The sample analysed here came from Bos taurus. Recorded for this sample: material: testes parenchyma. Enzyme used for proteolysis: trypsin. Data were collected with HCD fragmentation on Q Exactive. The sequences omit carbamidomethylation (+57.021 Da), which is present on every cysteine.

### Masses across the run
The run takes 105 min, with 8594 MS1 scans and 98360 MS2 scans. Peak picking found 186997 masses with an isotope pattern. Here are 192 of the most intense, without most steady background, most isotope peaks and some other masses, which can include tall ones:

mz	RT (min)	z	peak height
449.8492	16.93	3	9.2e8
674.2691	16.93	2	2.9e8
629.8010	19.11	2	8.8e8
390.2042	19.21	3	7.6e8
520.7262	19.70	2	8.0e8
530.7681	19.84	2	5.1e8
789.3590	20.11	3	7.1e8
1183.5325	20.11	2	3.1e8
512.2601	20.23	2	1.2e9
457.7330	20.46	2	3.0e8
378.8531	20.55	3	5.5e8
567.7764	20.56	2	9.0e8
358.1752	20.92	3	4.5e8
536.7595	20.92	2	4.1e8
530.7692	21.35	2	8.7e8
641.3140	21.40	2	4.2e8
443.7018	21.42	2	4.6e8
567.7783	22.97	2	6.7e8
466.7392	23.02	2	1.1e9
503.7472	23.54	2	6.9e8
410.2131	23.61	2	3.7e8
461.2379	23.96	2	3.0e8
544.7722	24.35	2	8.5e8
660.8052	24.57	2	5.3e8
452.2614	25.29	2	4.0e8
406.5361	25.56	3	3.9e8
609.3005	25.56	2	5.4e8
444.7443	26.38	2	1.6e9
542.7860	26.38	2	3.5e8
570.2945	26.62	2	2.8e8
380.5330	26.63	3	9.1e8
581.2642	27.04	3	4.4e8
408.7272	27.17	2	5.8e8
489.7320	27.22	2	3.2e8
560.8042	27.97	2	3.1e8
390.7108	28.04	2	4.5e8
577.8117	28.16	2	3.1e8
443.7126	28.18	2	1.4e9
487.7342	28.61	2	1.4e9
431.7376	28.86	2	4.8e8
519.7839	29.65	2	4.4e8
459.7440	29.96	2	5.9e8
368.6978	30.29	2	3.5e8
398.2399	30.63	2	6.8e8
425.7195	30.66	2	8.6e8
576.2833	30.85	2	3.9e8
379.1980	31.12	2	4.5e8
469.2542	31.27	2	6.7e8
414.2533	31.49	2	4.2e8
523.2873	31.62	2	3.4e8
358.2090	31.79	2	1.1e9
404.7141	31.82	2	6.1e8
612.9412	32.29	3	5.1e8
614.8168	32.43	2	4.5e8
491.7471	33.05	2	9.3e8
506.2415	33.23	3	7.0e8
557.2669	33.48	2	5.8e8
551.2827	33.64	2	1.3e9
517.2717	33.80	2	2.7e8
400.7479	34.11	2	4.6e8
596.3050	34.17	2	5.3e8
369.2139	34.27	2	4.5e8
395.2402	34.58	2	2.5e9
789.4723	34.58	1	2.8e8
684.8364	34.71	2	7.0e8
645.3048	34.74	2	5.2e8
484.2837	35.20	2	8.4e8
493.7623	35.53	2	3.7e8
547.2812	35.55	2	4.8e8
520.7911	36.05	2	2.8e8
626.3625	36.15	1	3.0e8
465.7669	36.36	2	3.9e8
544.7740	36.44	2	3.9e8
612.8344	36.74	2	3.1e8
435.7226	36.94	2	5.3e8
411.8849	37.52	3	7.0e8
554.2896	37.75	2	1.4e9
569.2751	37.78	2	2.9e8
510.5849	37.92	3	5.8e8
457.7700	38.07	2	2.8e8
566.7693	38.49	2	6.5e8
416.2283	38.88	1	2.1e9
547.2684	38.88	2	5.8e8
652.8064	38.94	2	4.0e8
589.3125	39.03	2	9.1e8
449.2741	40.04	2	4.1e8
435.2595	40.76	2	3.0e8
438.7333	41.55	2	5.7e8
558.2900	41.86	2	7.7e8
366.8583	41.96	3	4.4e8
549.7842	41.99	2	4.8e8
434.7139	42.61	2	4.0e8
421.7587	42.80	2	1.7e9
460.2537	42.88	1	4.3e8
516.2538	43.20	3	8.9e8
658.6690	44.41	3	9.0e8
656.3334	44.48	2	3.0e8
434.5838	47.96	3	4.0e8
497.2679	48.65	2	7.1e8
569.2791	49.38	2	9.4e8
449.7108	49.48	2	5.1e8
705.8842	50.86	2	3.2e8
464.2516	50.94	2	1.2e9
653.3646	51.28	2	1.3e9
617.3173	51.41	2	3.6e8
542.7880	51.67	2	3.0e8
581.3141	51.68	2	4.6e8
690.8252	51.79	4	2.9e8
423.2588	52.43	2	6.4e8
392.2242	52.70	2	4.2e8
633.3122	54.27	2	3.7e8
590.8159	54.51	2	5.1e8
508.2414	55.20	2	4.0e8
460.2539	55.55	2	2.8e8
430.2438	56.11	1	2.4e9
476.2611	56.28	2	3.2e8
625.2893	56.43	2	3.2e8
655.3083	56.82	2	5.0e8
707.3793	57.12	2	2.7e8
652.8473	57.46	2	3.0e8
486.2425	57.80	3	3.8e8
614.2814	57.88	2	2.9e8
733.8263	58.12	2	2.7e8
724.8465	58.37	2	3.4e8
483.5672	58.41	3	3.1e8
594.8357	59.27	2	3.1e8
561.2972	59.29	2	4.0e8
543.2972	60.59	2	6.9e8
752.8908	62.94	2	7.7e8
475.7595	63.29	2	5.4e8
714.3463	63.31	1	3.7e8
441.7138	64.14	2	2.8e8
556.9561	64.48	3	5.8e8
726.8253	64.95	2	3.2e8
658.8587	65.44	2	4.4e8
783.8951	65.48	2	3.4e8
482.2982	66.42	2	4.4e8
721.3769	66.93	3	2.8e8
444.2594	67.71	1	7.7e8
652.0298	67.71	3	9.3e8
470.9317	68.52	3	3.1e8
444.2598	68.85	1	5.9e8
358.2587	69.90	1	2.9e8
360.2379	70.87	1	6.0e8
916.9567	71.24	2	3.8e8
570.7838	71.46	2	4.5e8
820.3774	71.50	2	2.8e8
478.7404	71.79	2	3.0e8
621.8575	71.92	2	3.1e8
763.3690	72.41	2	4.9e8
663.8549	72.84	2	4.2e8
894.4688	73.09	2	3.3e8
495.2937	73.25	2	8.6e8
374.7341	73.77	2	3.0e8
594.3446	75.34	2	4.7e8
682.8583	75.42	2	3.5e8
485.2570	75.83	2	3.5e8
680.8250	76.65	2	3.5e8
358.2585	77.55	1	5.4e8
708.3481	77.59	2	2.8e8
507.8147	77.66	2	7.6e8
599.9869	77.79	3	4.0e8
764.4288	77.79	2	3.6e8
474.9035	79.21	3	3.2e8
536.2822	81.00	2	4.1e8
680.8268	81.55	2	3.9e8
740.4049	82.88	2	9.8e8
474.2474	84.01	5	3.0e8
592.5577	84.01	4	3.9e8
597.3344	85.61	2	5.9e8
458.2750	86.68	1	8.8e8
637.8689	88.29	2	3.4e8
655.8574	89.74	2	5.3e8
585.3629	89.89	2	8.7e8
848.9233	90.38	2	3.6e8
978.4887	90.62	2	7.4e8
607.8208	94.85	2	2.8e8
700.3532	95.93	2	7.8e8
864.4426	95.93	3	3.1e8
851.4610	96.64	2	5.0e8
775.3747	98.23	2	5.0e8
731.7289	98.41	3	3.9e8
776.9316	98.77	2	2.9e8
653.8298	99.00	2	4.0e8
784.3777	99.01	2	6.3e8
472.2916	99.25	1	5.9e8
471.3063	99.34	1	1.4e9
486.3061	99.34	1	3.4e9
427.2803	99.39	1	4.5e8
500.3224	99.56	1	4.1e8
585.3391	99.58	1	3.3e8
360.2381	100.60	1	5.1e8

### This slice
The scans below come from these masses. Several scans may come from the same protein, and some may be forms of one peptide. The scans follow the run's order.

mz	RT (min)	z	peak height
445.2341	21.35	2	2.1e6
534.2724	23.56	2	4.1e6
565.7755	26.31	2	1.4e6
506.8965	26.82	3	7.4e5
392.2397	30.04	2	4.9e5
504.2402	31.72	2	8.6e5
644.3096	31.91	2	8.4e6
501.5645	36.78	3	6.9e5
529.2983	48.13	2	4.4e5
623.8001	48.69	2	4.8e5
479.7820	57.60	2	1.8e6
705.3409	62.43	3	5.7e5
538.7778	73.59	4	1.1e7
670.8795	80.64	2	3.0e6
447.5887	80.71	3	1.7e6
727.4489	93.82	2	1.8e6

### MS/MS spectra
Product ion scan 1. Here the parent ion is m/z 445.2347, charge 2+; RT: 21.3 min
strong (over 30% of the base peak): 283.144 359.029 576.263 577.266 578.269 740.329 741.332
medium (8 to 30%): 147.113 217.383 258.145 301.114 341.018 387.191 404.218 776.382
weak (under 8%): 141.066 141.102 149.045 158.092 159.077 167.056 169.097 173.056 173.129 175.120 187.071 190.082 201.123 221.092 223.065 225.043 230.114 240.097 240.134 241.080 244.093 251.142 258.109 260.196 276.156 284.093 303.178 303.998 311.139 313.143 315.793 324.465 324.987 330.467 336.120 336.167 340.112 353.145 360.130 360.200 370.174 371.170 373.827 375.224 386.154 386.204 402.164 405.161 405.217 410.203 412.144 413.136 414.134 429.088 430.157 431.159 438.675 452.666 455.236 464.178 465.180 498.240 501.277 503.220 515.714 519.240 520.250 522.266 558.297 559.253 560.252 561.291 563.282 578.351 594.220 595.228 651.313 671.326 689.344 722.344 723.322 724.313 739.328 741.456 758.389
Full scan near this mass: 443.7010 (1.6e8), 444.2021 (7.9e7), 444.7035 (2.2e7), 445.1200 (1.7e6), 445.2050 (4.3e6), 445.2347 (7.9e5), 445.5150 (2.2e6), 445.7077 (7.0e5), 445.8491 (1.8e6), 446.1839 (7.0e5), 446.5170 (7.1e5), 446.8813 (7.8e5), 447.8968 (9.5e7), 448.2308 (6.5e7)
Peak labels: [(147.113, "y1"), (173.129, "a2"), (201.123, "b2"), (260.196, "y2"), (375.224, "y3"), (561.291, "y5"), (689.344, "y6"), (776.382, "y7")]
Possible identities:
- ISQDADLK, probability 90%

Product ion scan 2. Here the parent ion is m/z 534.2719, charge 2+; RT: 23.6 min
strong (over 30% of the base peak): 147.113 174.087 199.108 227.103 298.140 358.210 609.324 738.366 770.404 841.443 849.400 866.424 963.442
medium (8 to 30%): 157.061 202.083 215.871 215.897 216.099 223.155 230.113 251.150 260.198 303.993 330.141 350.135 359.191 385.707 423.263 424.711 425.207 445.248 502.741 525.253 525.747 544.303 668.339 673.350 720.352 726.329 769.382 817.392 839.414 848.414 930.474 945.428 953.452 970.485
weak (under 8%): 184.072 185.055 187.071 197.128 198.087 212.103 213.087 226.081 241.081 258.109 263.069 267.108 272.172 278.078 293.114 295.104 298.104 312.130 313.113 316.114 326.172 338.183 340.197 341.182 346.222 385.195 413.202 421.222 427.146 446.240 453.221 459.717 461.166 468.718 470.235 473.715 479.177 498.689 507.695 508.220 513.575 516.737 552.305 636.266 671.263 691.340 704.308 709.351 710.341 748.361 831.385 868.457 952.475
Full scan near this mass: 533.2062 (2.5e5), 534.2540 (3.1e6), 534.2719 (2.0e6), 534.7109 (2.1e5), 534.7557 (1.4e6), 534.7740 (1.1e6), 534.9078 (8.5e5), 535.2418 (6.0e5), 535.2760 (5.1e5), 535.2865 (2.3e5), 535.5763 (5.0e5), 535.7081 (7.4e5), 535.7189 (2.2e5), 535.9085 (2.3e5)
Peak labels: [(147.113, "y1"), (199.108, "a2"), (227.103, "b2"), (298.140, "b3"), (326.172, "int PEV"), (340.197, "y3-H2O"), (341.182, "y3-NH3"), (358.210, "y3"), (385.707, "y7++"), (413.202, "int PEVS"), (421.222, "y8++"), (544.303, "y5"), (673.350, "y6"), (710.341, "b7"), (770.404, "y7"), (841.443, "y8"), (952.475, "y9-H2O"), (953.452, "y9-NH3"), (970.485, "y9")]
Possible identities:
- PEAPEVSPNK, probability 90%
Further peaks fit a co-eluting peptide: NSQEGEYIK (2+), giving b2 202.083, y2 260.198, b3 330.141, y3 423.263, y4 552.305, y5 609.324, y6 738.366, y7 866.424

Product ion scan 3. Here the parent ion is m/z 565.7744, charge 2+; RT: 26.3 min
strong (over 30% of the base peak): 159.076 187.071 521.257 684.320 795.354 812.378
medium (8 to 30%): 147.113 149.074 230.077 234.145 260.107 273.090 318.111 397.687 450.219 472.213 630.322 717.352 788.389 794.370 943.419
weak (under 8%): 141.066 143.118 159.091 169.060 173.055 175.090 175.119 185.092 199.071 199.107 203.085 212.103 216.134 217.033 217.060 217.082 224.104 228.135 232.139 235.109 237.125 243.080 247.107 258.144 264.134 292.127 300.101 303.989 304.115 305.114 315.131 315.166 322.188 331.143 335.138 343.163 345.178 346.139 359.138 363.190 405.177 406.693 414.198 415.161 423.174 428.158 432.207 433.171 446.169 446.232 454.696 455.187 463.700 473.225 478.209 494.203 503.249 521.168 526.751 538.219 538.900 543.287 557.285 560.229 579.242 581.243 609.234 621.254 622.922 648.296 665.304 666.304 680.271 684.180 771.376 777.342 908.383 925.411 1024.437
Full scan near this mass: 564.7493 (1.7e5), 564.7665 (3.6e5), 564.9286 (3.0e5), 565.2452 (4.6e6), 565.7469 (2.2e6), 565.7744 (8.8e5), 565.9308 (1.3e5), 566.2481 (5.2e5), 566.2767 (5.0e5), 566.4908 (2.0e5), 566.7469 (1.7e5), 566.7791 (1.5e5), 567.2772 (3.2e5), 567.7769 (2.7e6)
Peak labels: [(173.055, "b2"), (175.119, "y1"), (230.077, "b3"), (232.139, "y2"), (315.166, "a4"), (343.163, "b4"), (414.198, "b5"), (630.322, "y6"), (717.352, "y7"), (788.389, "y8")]
Possible identities:
- DGGIASPATEGR, probability 90%
Further peaks fit a co-eluting peptide: DAMQYASESK (2+), giving y1 147.113, b2 187.071, y2 234.145, b3 318.111, y3 363.190, b4 446.169, y4 450.219, y5 521.257, b5 609.234, b6 680.271, y6 684.320, y7 812.378, y8 943.419

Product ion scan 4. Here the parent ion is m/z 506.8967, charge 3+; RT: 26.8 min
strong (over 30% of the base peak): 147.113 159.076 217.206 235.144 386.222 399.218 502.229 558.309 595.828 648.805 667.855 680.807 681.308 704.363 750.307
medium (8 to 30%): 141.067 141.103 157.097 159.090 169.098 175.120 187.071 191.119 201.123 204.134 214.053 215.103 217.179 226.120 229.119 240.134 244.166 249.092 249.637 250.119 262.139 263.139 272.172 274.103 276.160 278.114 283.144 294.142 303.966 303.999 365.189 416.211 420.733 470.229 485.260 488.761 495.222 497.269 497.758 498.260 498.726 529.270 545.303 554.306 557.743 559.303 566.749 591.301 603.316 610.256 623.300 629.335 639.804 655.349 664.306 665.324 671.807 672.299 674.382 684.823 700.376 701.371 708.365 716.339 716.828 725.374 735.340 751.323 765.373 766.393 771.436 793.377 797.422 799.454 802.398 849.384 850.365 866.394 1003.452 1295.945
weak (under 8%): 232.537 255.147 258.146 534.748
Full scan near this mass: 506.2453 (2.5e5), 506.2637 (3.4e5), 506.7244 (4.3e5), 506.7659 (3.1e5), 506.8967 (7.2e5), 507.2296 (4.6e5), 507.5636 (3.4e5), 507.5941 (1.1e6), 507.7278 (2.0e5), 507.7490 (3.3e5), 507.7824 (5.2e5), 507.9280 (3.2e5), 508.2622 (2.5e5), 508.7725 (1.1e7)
Peak labels: [(141.067, "b2-H2O"), (147.113, "y1"), (159.076, "b2"), (262.139, "y2"), (274.103, "b3"), (470.229, "y8-CH4SO++"), (495.222, "int DLEH"), (502.229, "y8++"), (534.748, "y9-CH4SO++"), (557.743, "y9-H2O++"), (566.749, "y9++"), (648.805, "y11-CH4SO++"), (671.807, "y11-H2O++"), (672.299, "y11-NH3++"), (680.807, "y11++"), (681.308, "y11++ M+1"), (750.307, "b7-H2O"), (802.398, "y7-CH4SO"), (866.394, "y7"), (1003.452, "y8")]
Possible identities:
- SADLEHDQTM(+15.99)LDK, probability 99%

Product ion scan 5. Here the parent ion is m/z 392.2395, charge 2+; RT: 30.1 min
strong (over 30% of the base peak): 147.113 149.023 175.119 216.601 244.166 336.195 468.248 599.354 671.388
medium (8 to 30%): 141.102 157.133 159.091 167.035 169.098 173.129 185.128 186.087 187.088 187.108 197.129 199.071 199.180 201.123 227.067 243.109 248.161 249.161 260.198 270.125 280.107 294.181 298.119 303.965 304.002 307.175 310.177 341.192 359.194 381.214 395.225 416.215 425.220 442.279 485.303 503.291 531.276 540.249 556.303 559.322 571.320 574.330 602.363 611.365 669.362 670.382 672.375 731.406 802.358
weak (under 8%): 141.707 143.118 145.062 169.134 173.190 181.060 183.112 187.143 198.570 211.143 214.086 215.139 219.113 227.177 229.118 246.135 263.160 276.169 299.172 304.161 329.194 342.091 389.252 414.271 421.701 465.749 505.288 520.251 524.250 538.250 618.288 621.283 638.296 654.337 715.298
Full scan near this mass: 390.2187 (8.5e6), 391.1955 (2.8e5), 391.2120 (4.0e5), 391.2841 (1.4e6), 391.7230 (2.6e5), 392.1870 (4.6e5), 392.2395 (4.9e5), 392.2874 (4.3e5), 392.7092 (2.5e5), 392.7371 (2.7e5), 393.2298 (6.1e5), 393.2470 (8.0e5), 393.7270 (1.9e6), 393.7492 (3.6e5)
Peak labels: [(147.113, "y1"), (157.133, "a2"), (185.128, "b2"), (244.166, "y2"), (299.172, "b3"), (414.271, "y4"), (485.303, "y5"), (599.354, "y6"), (670.382, "y7")]
Possible identities:
- LANAGLPK, probability 99%

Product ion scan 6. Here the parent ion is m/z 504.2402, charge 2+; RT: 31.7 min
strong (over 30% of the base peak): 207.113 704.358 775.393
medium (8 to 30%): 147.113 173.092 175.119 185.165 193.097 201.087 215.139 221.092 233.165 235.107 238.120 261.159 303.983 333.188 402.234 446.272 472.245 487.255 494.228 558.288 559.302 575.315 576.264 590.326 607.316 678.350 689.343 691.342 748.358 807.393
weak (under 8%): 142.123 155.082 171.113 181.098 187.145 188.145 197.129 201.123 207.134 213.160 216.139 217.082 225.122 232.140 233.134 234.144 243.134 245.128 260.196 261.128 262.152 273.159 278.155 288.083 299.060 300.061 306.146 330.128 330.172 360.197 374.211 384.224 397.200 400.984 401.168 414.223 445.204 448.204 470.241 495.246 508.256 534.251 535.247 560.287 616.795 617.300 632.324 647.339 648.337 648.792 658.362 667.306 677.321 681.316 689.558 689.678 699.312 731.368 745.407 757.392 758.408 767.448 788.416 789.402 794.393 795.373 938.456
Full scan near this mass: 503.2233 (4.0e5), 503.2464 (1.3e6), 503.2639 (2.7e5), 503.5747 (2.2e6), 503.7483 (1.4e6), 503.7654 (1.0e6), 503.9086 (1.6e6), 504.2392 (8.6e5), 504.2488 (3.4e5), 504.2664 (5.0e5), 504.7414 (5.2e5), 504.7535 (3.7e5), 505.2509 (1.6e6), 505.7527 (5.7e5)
Peak labels: [(147.113, "y1"), (173.092, "a2"), (201.087, "b2"), (261.128, "y2-NH3"), (278.155, "y2"), (330.128, "b3"), (401.168, "b4"), (494.228, "y4"), (607.316, "y5"), (678.350, "y6"), (807.393, "y7")]
Possible identities:
- AEEALSEMK, probability 99%

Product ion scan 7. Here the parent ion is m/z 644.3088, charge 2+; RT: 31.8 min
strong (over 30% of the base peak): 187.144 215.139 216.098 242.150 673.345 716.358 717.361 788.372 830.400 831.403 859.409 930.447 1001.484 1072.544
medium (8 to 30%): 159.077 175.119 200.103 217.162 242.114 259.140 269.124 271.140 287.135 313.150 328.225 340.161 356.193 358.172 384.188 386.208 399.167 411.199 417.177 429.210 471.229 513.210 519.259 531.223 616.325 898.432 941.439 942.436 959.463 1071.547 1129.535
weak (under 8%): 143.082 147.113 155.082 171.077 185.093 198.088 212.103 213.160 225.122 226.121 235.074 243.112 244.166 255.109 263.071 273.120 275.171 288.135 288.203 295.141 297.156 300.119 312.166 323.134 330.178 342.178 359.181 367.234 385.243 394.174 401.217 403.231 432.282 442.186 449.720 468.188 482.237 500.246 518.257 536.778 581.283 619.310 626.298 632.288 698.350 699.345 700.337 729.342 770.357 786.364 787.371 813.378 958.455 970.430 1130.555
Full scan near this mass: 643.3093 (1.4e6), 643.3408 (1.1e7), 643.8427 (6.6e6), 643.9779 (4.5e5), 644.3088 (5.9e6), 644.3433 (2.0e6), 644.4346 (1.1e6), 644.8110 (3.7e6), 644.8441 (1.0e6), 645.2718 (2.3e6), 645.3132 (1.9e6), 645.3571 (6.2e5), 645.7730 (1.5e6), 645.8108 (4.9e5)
Peak labels: [(159.077, "b2"), (175.119, "y1"), (198.088, "b3-H2O"), (200.103, "int AGA"), (216.098, "b3"), (259.140, "a4"), (269.124, "b4-H2O"), (271.140, "int AGAA"), (287.135, "b4"), (288.203, "y2"), (330.178, "a5"), (340.161, "b5-H2O"), (358.172, "b5"), (401.217, "a6"), (411.199, "b6-H2O"), (429.210, "b6"), (482.237, "b7-H2O"), (500.246, "b7"), (616.325, "y5"), (673.345, "y6"), (770.357, "y7-H2O"), (788.372, "y7"), (859.409, "y8"), (930.447, "y9"), (1001.484, "y10"), (1129.535, "y12")]
Possible identities:
- SAGAAAADGPCALR, probability 99%
Further peaks fit a co-eluting peptide: TIIQNPTDQQK (2+), giving y1 147.113, b2 215.139, y2 275.171, b3 328.225, y3 403.231, y4 518.257, y6 716.358, y7 830.400, y8 958.455, y9 1071.547

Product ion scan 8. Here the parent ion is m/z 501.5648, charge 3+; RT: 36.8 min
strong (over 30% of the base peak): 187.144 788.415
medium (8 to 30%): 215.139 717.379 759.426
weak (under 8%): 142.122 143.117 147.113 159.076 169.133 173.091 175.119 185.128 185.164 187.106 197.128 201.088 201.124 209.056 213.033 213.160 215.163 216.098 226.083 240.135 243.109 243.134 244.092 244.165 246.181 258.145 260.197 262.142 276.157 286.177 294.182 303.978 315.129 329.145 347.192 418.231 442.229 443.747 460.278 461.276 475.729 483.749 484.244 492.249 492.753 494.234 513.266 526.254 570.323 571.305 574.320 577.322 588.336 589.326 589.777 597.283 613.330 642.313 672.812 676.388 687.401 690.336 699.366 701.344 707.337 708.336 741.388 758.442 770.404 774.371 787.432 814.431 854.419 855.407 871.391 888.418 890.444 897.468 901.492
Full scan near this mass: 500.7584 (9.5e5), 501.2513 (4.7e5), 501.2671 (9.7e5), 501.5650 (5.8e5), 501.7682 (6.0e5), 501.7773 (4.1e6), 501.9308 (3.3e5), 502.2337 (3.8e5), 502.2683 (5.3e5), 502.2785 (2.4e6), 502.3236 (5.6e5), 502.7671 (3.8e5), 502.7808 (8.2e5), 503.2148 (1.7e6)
Relative to scan 4, the neutral mass is about 16.00 Da lighter. Recurring here: scan 4's b2, y1 and y2. Shifted by that mass, divided by the ion's charge: that scan's y8++ to 494.234, y11++ to 672.812.
Peak labels: [(147.113, "y1"), (159.076, "b2"), (262.142, "y2"), (494.234, "y8++"), (672.812, "y11++"), (708.336, "y12++")]
Possible identities:
- SADLEHDQTMLDK, probability 90%

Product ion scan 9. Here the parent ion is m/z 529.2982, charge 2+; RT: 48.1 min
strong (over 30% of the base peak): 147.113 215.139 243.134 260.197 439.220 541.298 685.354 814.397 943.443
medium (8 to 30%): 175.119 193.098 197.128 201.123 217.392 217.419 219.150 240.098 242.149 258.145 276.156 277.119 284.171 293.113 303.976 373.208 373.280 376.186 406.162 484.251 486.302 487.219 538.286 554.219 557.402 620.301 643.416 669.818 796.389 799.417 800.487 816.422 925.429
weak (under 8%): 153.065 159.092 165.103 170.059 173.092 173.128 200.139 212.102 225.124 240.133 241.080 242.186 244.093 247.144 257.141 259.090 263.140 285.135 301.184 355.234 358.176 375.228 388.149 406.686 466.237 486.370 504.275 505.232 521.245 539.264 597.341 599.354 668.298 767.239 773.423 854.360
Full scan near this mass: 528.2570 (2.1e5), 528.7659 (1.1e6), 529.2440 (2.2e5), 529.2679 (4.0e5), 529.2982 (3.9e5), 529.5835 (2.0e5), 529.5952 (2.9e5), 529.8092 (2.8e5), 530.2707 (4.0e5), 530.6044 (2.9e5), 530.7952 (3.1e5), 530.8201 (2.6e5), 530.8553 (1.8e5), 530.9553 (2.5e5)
Peak labels: [(147.113, "y1"), (240.098, "b2-H2O"), (241.080, "b2-NH3"), (242.186, "y2-H2O"), (260.197, "y2"), (373.280, "y3"), (554.219, "b5-H2O"), (557.402, "y5"), (800.487, "y7")]
Possible identities:
- EQDQALLLK, probability 90%
Further peaks fit a co-eluting peptide: IEEFVYEK (2+), giving b2 243.134, y2 276.156, y3 439.220, y4 538.286, y5 685.354, y6 814.397, y7 943.443

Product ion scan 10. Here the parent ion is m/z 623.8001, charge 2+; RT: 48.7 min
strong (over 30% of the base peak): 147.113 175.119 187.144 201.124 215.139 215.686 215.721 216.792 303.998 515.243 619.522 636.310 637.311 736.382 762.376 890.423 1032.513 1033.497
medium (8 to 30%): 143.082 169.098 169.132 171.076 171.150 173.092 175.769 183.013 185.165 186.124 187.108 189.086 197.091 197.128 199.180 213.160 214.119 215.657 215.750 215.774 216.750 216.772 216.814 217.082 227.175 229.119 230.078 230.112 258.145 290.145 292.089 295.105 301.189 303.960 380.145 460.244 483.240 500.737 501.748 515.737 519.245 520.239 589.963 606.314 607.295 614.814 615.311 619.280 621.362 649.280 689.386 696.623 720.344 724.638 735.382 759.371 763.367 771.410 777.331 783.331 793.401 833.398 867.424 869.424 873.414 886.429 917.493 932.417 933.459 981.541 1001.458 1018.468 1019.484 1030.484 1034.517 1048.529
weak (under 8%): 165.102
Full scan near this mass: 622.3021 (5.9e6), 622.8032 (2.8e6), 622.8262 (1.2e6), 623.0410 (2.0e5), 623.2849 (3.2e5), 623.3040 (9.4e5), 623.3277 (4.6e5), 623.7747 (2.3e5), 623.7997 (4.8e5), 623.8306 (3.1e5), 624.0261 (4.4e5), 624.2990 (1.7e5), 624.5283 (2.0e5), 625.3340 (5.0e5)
Peak labels: [(175.119, "y1"), (201.124, "a2"), (229.119, "b2"), (500.737, "y9-H2O++"), (520.239, "y4"), (649.280, "y5"), (762.376, "y6"), (833.398, "y7"), (890.423, "y8"), (1001.458, "y9-NH3"), (1018.468, "y9")]
Possible identities:
- DLQGALEESER, probability 99%

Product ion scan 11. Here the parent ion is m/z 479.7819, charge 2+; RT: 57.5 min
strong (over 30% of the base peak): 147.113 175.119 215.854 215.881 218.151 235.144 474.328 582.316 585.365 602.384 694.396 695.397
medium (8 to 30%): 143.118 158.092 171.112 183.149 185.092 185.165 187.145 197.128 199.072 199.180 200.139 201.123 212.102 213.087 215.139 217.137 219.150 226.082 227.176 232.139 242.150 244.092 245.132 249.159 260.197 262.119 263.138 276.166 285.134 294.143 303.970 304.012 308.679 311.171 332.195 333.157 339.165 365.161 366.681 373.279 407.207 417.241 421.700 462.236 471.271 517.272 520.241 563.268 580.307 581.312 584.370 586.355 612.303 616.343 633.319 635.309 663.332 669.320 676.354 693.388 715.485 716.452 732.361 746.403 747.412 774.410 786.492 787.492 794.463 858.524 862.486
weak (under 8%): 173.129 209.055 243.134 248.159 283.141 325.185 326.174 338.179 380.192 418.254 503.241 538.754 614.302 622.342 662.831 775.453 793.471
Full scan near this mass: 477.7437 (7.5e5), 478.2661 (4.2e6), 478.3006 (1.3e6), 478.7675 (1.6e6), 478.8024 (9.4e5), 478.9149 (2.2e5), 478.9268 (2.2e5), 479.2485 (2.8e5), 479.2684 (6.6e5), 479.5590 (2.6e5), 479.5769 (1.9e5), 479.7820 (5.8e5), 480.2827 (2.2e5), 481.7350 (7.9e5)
Peak labels: [(147.113, "y1"), (226.082, "b2-H2O"), (244.092, "b2"), (260.197, "y2"), (339.165, "b3-H2O"), (373.279, "y3"), (471.271, "precursor-NH3++"), (474.328, "y4"), (584.370, "y5-H2O"), (585.365, "y5-NH3"), (602.384, "y5")]
Possible identities:
- ENIQTLLK, probability 99%

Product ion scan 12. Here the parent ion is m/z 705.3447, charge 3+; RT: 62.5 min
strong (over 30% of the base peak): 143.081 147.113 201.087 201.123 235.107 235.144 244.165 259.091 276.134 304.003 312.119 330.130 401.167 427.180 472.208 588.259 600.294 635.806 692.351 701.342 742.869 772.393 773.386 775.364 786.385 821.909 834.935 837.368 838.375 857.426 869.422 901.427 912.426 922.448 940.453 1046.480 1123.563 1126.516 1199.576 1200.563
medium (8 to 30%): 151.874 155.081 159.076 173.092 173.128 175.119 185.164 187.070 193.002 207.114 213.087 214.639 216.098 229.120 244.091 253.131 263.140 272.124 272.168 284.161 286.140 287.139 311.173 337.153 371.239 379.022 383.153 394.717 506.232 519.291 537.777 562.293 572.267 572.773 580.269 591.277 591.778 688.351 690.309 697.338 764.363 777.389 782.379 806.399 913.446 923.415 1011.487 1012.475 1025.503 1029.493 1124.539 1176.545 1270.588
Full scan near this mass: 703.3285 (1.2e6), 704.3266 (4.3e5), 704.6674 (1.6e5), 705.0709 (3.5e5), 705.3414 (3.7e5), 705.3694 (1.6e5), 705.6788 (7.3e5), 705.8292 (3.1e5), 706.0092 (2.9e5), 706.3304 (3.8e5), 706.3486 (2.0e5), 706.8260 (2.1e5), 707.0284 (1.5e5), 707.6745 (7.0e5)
Peak labels: [(143.081, "b2"), (147.113, "y1"), (272.124, "b3"), (312.119, "int AEE-H2O"), (330.130, "int AEE"), (383.153, "b4-H2O"), (401.167, "b4"), (472.208, "b5"), (591.277, "y10-H2O++"), (591.778, "y10-NH3++"), (600.294, "y10++"), (635.806, "y11++"), (692.351, "y12++"), (742.869, "y13++"), (775.364, "y6"), (777.389, "y14-H2O++"), (786.385, "y14++"), (821.909, "y15++"), (857.426, "y16++"), (912.426, "y7"), (913.446, "y17-NH3++"), (1025.503, "y8"), (1199.576, "y10"), (1270.588, "y11")]
Possible identities:
- AAEEAASTLASSIHPEQ(+0.98)CIK, probability 85%

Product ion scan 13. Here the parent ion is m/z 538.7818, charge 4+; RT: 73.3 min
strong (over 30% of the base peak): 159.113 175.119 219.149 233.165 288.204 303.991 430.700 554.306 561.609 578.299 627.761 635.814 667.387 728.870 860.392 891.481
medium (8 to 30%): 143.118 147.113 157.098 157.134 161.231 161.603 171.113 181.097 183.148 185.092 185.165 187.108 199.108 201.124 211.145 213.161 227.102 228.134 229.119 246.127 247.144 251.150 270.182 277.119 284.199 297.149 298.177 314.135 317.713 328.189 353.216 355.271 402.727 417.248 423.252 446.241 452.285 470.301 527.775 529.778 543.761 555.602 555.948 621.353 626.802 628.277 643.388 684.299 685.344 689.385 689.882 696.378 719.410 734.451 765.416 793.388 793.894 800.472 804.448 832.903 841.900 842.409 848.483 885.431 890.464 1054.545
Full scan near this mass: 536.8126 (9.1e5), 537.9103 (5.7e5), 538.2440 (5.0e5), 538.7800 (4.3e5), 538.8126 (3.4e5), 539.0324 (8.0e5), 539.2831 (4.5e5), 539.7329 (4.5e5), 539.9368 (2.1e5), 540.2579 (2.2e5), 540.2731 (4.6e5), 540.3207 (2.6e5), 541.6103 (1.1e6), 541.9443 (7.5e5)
Peak labels: [(143.118, "a2"), (157.098, "int SP-CO"), (159.113, "int VS-CO"), (171.113, "b2"), (175.119, "y1"), (185.092, "int SP"), (185.165, "int LV-CO"), (187.108, "int VS"), (199.108, "int PE-CO"), (213.161, "int LV"), (227.102, "int PE"), (251.150, "int HL"), (270.182, "int GLV"), (284.199, "b3"), (288.204, "y2"), (314.135, "int SPE"), (402.727, "y6++"), (417.248, "y3"), (446.241, "y7++"), (452.285, "b5-H2O"), (470.301, "b5"), (527.775, "y8++"), (554.306, "y4"), (561.609, "y14+++"), (578.299, "y9++"), (626.802, "y10-H2O++"), (635.814, "y10++"), (667.387, "y5"), (685.344, "y11++"), (728.870, "y12++"), (765.416, "b8-H2O"), (793.388, "y13++"), (793.894, "y13++ M+1"), (804.448, "y6"), (832.903, "y14-H2O++"), (841.900, "y14++"), (885.431, "y15++"), (891.481, "y7"), (1054.545, "y8")]
Possible identities:
- LGLVSPESVDTYSHLHELR, probability 99%

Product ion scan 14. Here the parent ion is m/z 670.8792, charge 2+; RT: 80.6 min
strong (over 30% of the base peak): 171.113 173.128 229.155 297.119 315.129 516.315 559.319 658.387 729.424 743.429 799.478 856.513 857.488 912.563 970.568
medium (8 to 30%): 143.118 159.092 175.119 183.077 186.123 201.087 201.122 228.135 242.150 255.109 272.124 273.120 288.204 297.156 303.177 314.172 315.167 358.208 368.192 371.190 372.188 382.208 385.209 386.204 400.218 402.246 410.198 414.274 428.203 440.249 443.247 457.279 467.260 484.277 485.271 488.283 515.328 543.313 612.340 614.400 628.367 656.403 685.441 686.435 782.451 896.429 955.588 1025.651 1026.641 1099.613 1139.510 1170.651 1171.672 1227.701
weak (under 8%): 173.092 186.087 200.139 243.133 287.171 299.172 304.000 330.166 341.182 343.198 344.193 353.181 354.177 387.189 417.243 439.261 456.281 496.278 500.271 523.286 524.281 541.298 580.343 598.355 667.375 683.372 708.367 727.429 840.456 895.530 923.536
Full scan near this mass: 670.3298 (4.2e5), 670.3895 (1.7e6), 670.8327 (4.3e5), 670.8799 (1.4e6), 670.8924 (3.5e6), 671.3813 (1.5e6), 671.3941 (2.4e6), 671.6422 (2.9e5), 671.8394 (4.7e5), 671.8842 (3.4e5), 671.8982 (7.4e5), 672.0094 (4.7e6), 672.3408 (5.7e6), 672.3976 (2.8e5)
Peak labels: [(143.118, "a2"), (171.113, "b2"), (175.119, "y1"), (242.150, "b3"), (272.124, "int AAE"), (288.204, "y2"), (299.172, "int QAV"), (314.172, "int AEL"), (343.198, "a4"), (353.181, "b4-H2O"), (371.190, "b4"), (385.209, "int AAEL"), (400.218, "y3-NH3"), (417.243, "y3"), (456.281, "a5"), (484.277, "b5"), (488.283, "y4"), (541.298, "y10-H2O++"), (559.319, "y5"), (612.340, "b6"), (658.387, "y6"), (683.372, "b7"), (729.424, "y7"), (840.456, "y8-NH3"), (857.488, "y8"), (970.568, "y9"), (1099.613, "y10"), (1170.651, "y11")]
Possible identities:
- VAAELQAVAAELR, probability 99%
Further peaks fit a co-eluting peptide: LGGSAVISLEGKPL (2+), giving b3 228.135, y2 229.155, b4 315.167, b5 386.204, y4 414.274, b6 485.271, y5 543.313, b7 598.355, y7 743.429, y8 856.513, y9 955.588, y13 1227.701

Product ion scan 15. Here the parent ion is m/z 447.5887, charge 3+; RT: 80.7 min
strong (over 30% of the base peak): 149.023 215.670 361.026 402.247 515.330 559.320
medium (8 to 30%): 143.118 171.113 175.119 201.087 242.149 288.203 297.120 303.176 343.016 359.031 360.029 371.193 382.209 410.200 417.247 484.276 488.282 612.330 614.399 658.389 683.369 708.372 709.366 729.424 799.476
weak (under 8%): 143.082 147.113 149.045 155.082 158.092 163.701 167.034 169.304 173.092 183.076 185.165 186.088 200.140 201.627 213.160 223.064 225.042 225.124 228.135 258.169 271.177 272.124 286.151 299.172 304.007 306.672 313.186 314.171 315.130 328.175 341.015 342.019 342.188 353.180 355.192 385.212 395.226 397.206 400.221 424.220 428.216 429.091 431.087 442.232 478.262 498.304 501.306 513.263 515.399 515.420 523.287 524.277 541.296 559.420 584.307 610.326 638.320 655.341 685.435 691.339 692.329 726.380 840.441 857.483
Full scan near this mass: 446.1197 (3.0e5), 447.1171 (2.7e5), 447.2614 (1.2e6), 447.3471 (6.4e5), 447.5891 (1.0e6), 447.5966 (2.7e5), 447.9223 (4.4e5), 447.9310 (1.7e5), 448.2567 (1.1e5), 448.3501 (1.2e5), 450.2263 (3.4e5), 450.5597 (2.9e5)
Same neutral mass as scan 14, at another charge and at about the same time. The peaks in common include that scan's y1, y2, y3, y4, y5, y6, y7 and y8.
Peak labels: [(143.118, "a2"), (158.092, "y1-NH3"), (171.113, "b2"), (175.119, "y1"), (242.149, "b3"), (271.177, "y2-NH3"), (272.124, "int AAE"), (288.203, "y2"), (299.172, "int QAV"), (313.186, "int LQA"), (314.171, "int AEL"), (353.180, "b4-H2O"), (371.193, "b4"), (400.221, "y3-NH3"), (417.247, "y3"), (442.232, "int AELQ"), (484.276, "b5"), (488.282, "y4"), (541.296, "y10-H2O++"), (559.320, "y5"), (612.330, "b6"), (658.389, "y6"), (683.369, "b7"), (729.424, "y7"), (857.483, "y8")]
Possible identities:
- VAAELQAVAAELR, probability 99%

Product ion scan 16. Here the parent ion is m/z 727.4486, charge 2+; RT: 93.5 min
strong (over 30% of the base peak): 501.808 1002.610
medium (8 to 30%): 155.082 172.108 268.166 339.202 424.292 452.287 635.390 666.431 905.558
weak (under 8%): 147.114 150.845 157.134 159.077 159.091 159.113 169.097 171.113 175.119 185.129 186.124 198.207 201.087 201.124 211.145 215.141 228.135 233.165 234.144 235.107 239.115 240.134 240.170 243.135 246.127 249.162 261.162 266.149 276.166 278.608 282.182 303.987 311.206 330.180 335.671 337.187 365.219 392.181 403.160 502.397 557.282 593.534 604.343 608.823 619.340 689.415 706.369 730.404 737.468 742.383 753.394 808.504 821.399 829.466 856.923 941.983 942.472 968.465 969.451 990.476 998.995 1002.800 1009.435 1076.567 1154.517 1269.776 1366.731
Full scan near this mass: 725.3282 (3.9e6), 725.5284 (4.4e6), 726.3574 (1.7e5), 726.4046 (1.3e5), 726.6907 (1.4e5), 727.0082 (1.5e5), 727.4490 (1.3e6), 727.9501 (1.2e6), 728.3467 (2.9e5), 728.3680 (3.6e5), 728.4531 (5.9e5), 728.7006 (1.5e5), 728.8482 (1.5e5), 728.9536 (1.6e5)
Peak labels: [(155.082, "int PG"), (157.134, "a2"), (169.097, "int PA"), (171.113, "int GL"), (175.119, "y1"), (185.129, "b2"), (211.145, "int LP"), (240.134, "int PAA"), (266.149, "int PPA"), (268.166, "int LPG"), (282.182, "b3"), (311.206, "a4"), (337.187, "int PPAA"), (339.202, "b4"), (365.219, "int PGLP"), (424.292, "a5"), (452.287, "b5"), (501.808, "y10++"), (635.390, "y13++"), (666.431, "y6"), (737.468, "y7"), (808.504, "y8"), (905.558, "y9"), (1002.610, "y10"), (1269.776, "y13")]
Possible identities:
- ALPGLPPAAPPLLAR, probability 99%

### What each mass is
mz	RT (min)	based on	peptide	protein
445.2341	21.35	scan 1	ISQDADLK	RAI14
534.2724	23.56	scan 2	PEAPEVSPNK	BCAM
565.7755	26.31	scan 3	DGGIASPATEGR	CLASP1
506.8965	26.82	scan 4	SADLEHDQTM(+15.99)LDK	CLASP1
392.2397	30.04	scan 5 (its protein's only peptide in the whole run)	LANAGLPK	PEX12 (rests on one peptide)
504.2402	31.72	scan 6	AEEALSEMK	RAI14
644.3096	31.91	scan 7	SAGAAAADGPCALR	AMH
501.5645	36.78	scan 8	SADLEHDQTMLDK	CLASP1
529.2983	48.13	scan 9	EQDQALLLK	CLASP1
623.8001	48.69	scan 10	DLQGALEESER	RAI14
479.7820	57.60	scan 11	ENIQTLLK	RAI14
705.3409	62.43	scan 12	AAEEAASTLASSIHPEQ(+0.98)CIK	CLASP1
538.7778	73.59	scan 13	LGLVSPESVDTYSHLHELR	RAI14
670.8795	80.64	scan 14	VAAELQAVAAELR	AMH
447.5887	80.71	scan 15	VAAELQAVAAELR	AMH
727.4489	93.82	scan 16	ALPGLPPAAPPLLAR	AMH

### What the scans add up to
- Scans 1, 6, 10, 11 and 13: 5 peptides of Retinoic acid induced 14 (RAI14, F1N0H4). These scans cover residues 285-292, 553-571, 583-593, 740-748 and 881-888 of its 1025 residues.
- Scans 3, 4, 8, 9 and 12: 4 peptides of CLIP-associating protein 1 (CLASP1, G3N2Y5). These scans cover residues 37-49, 109-117, 1240-1251 and 1429-1448 of its 1561 residues.
- Scans 7, 14, 15 and 16: 3 peptides of Muellerian-inhibiting factor (AMH, P03972). These scans cover residues 394-421 and 467-480 of its 575 residues.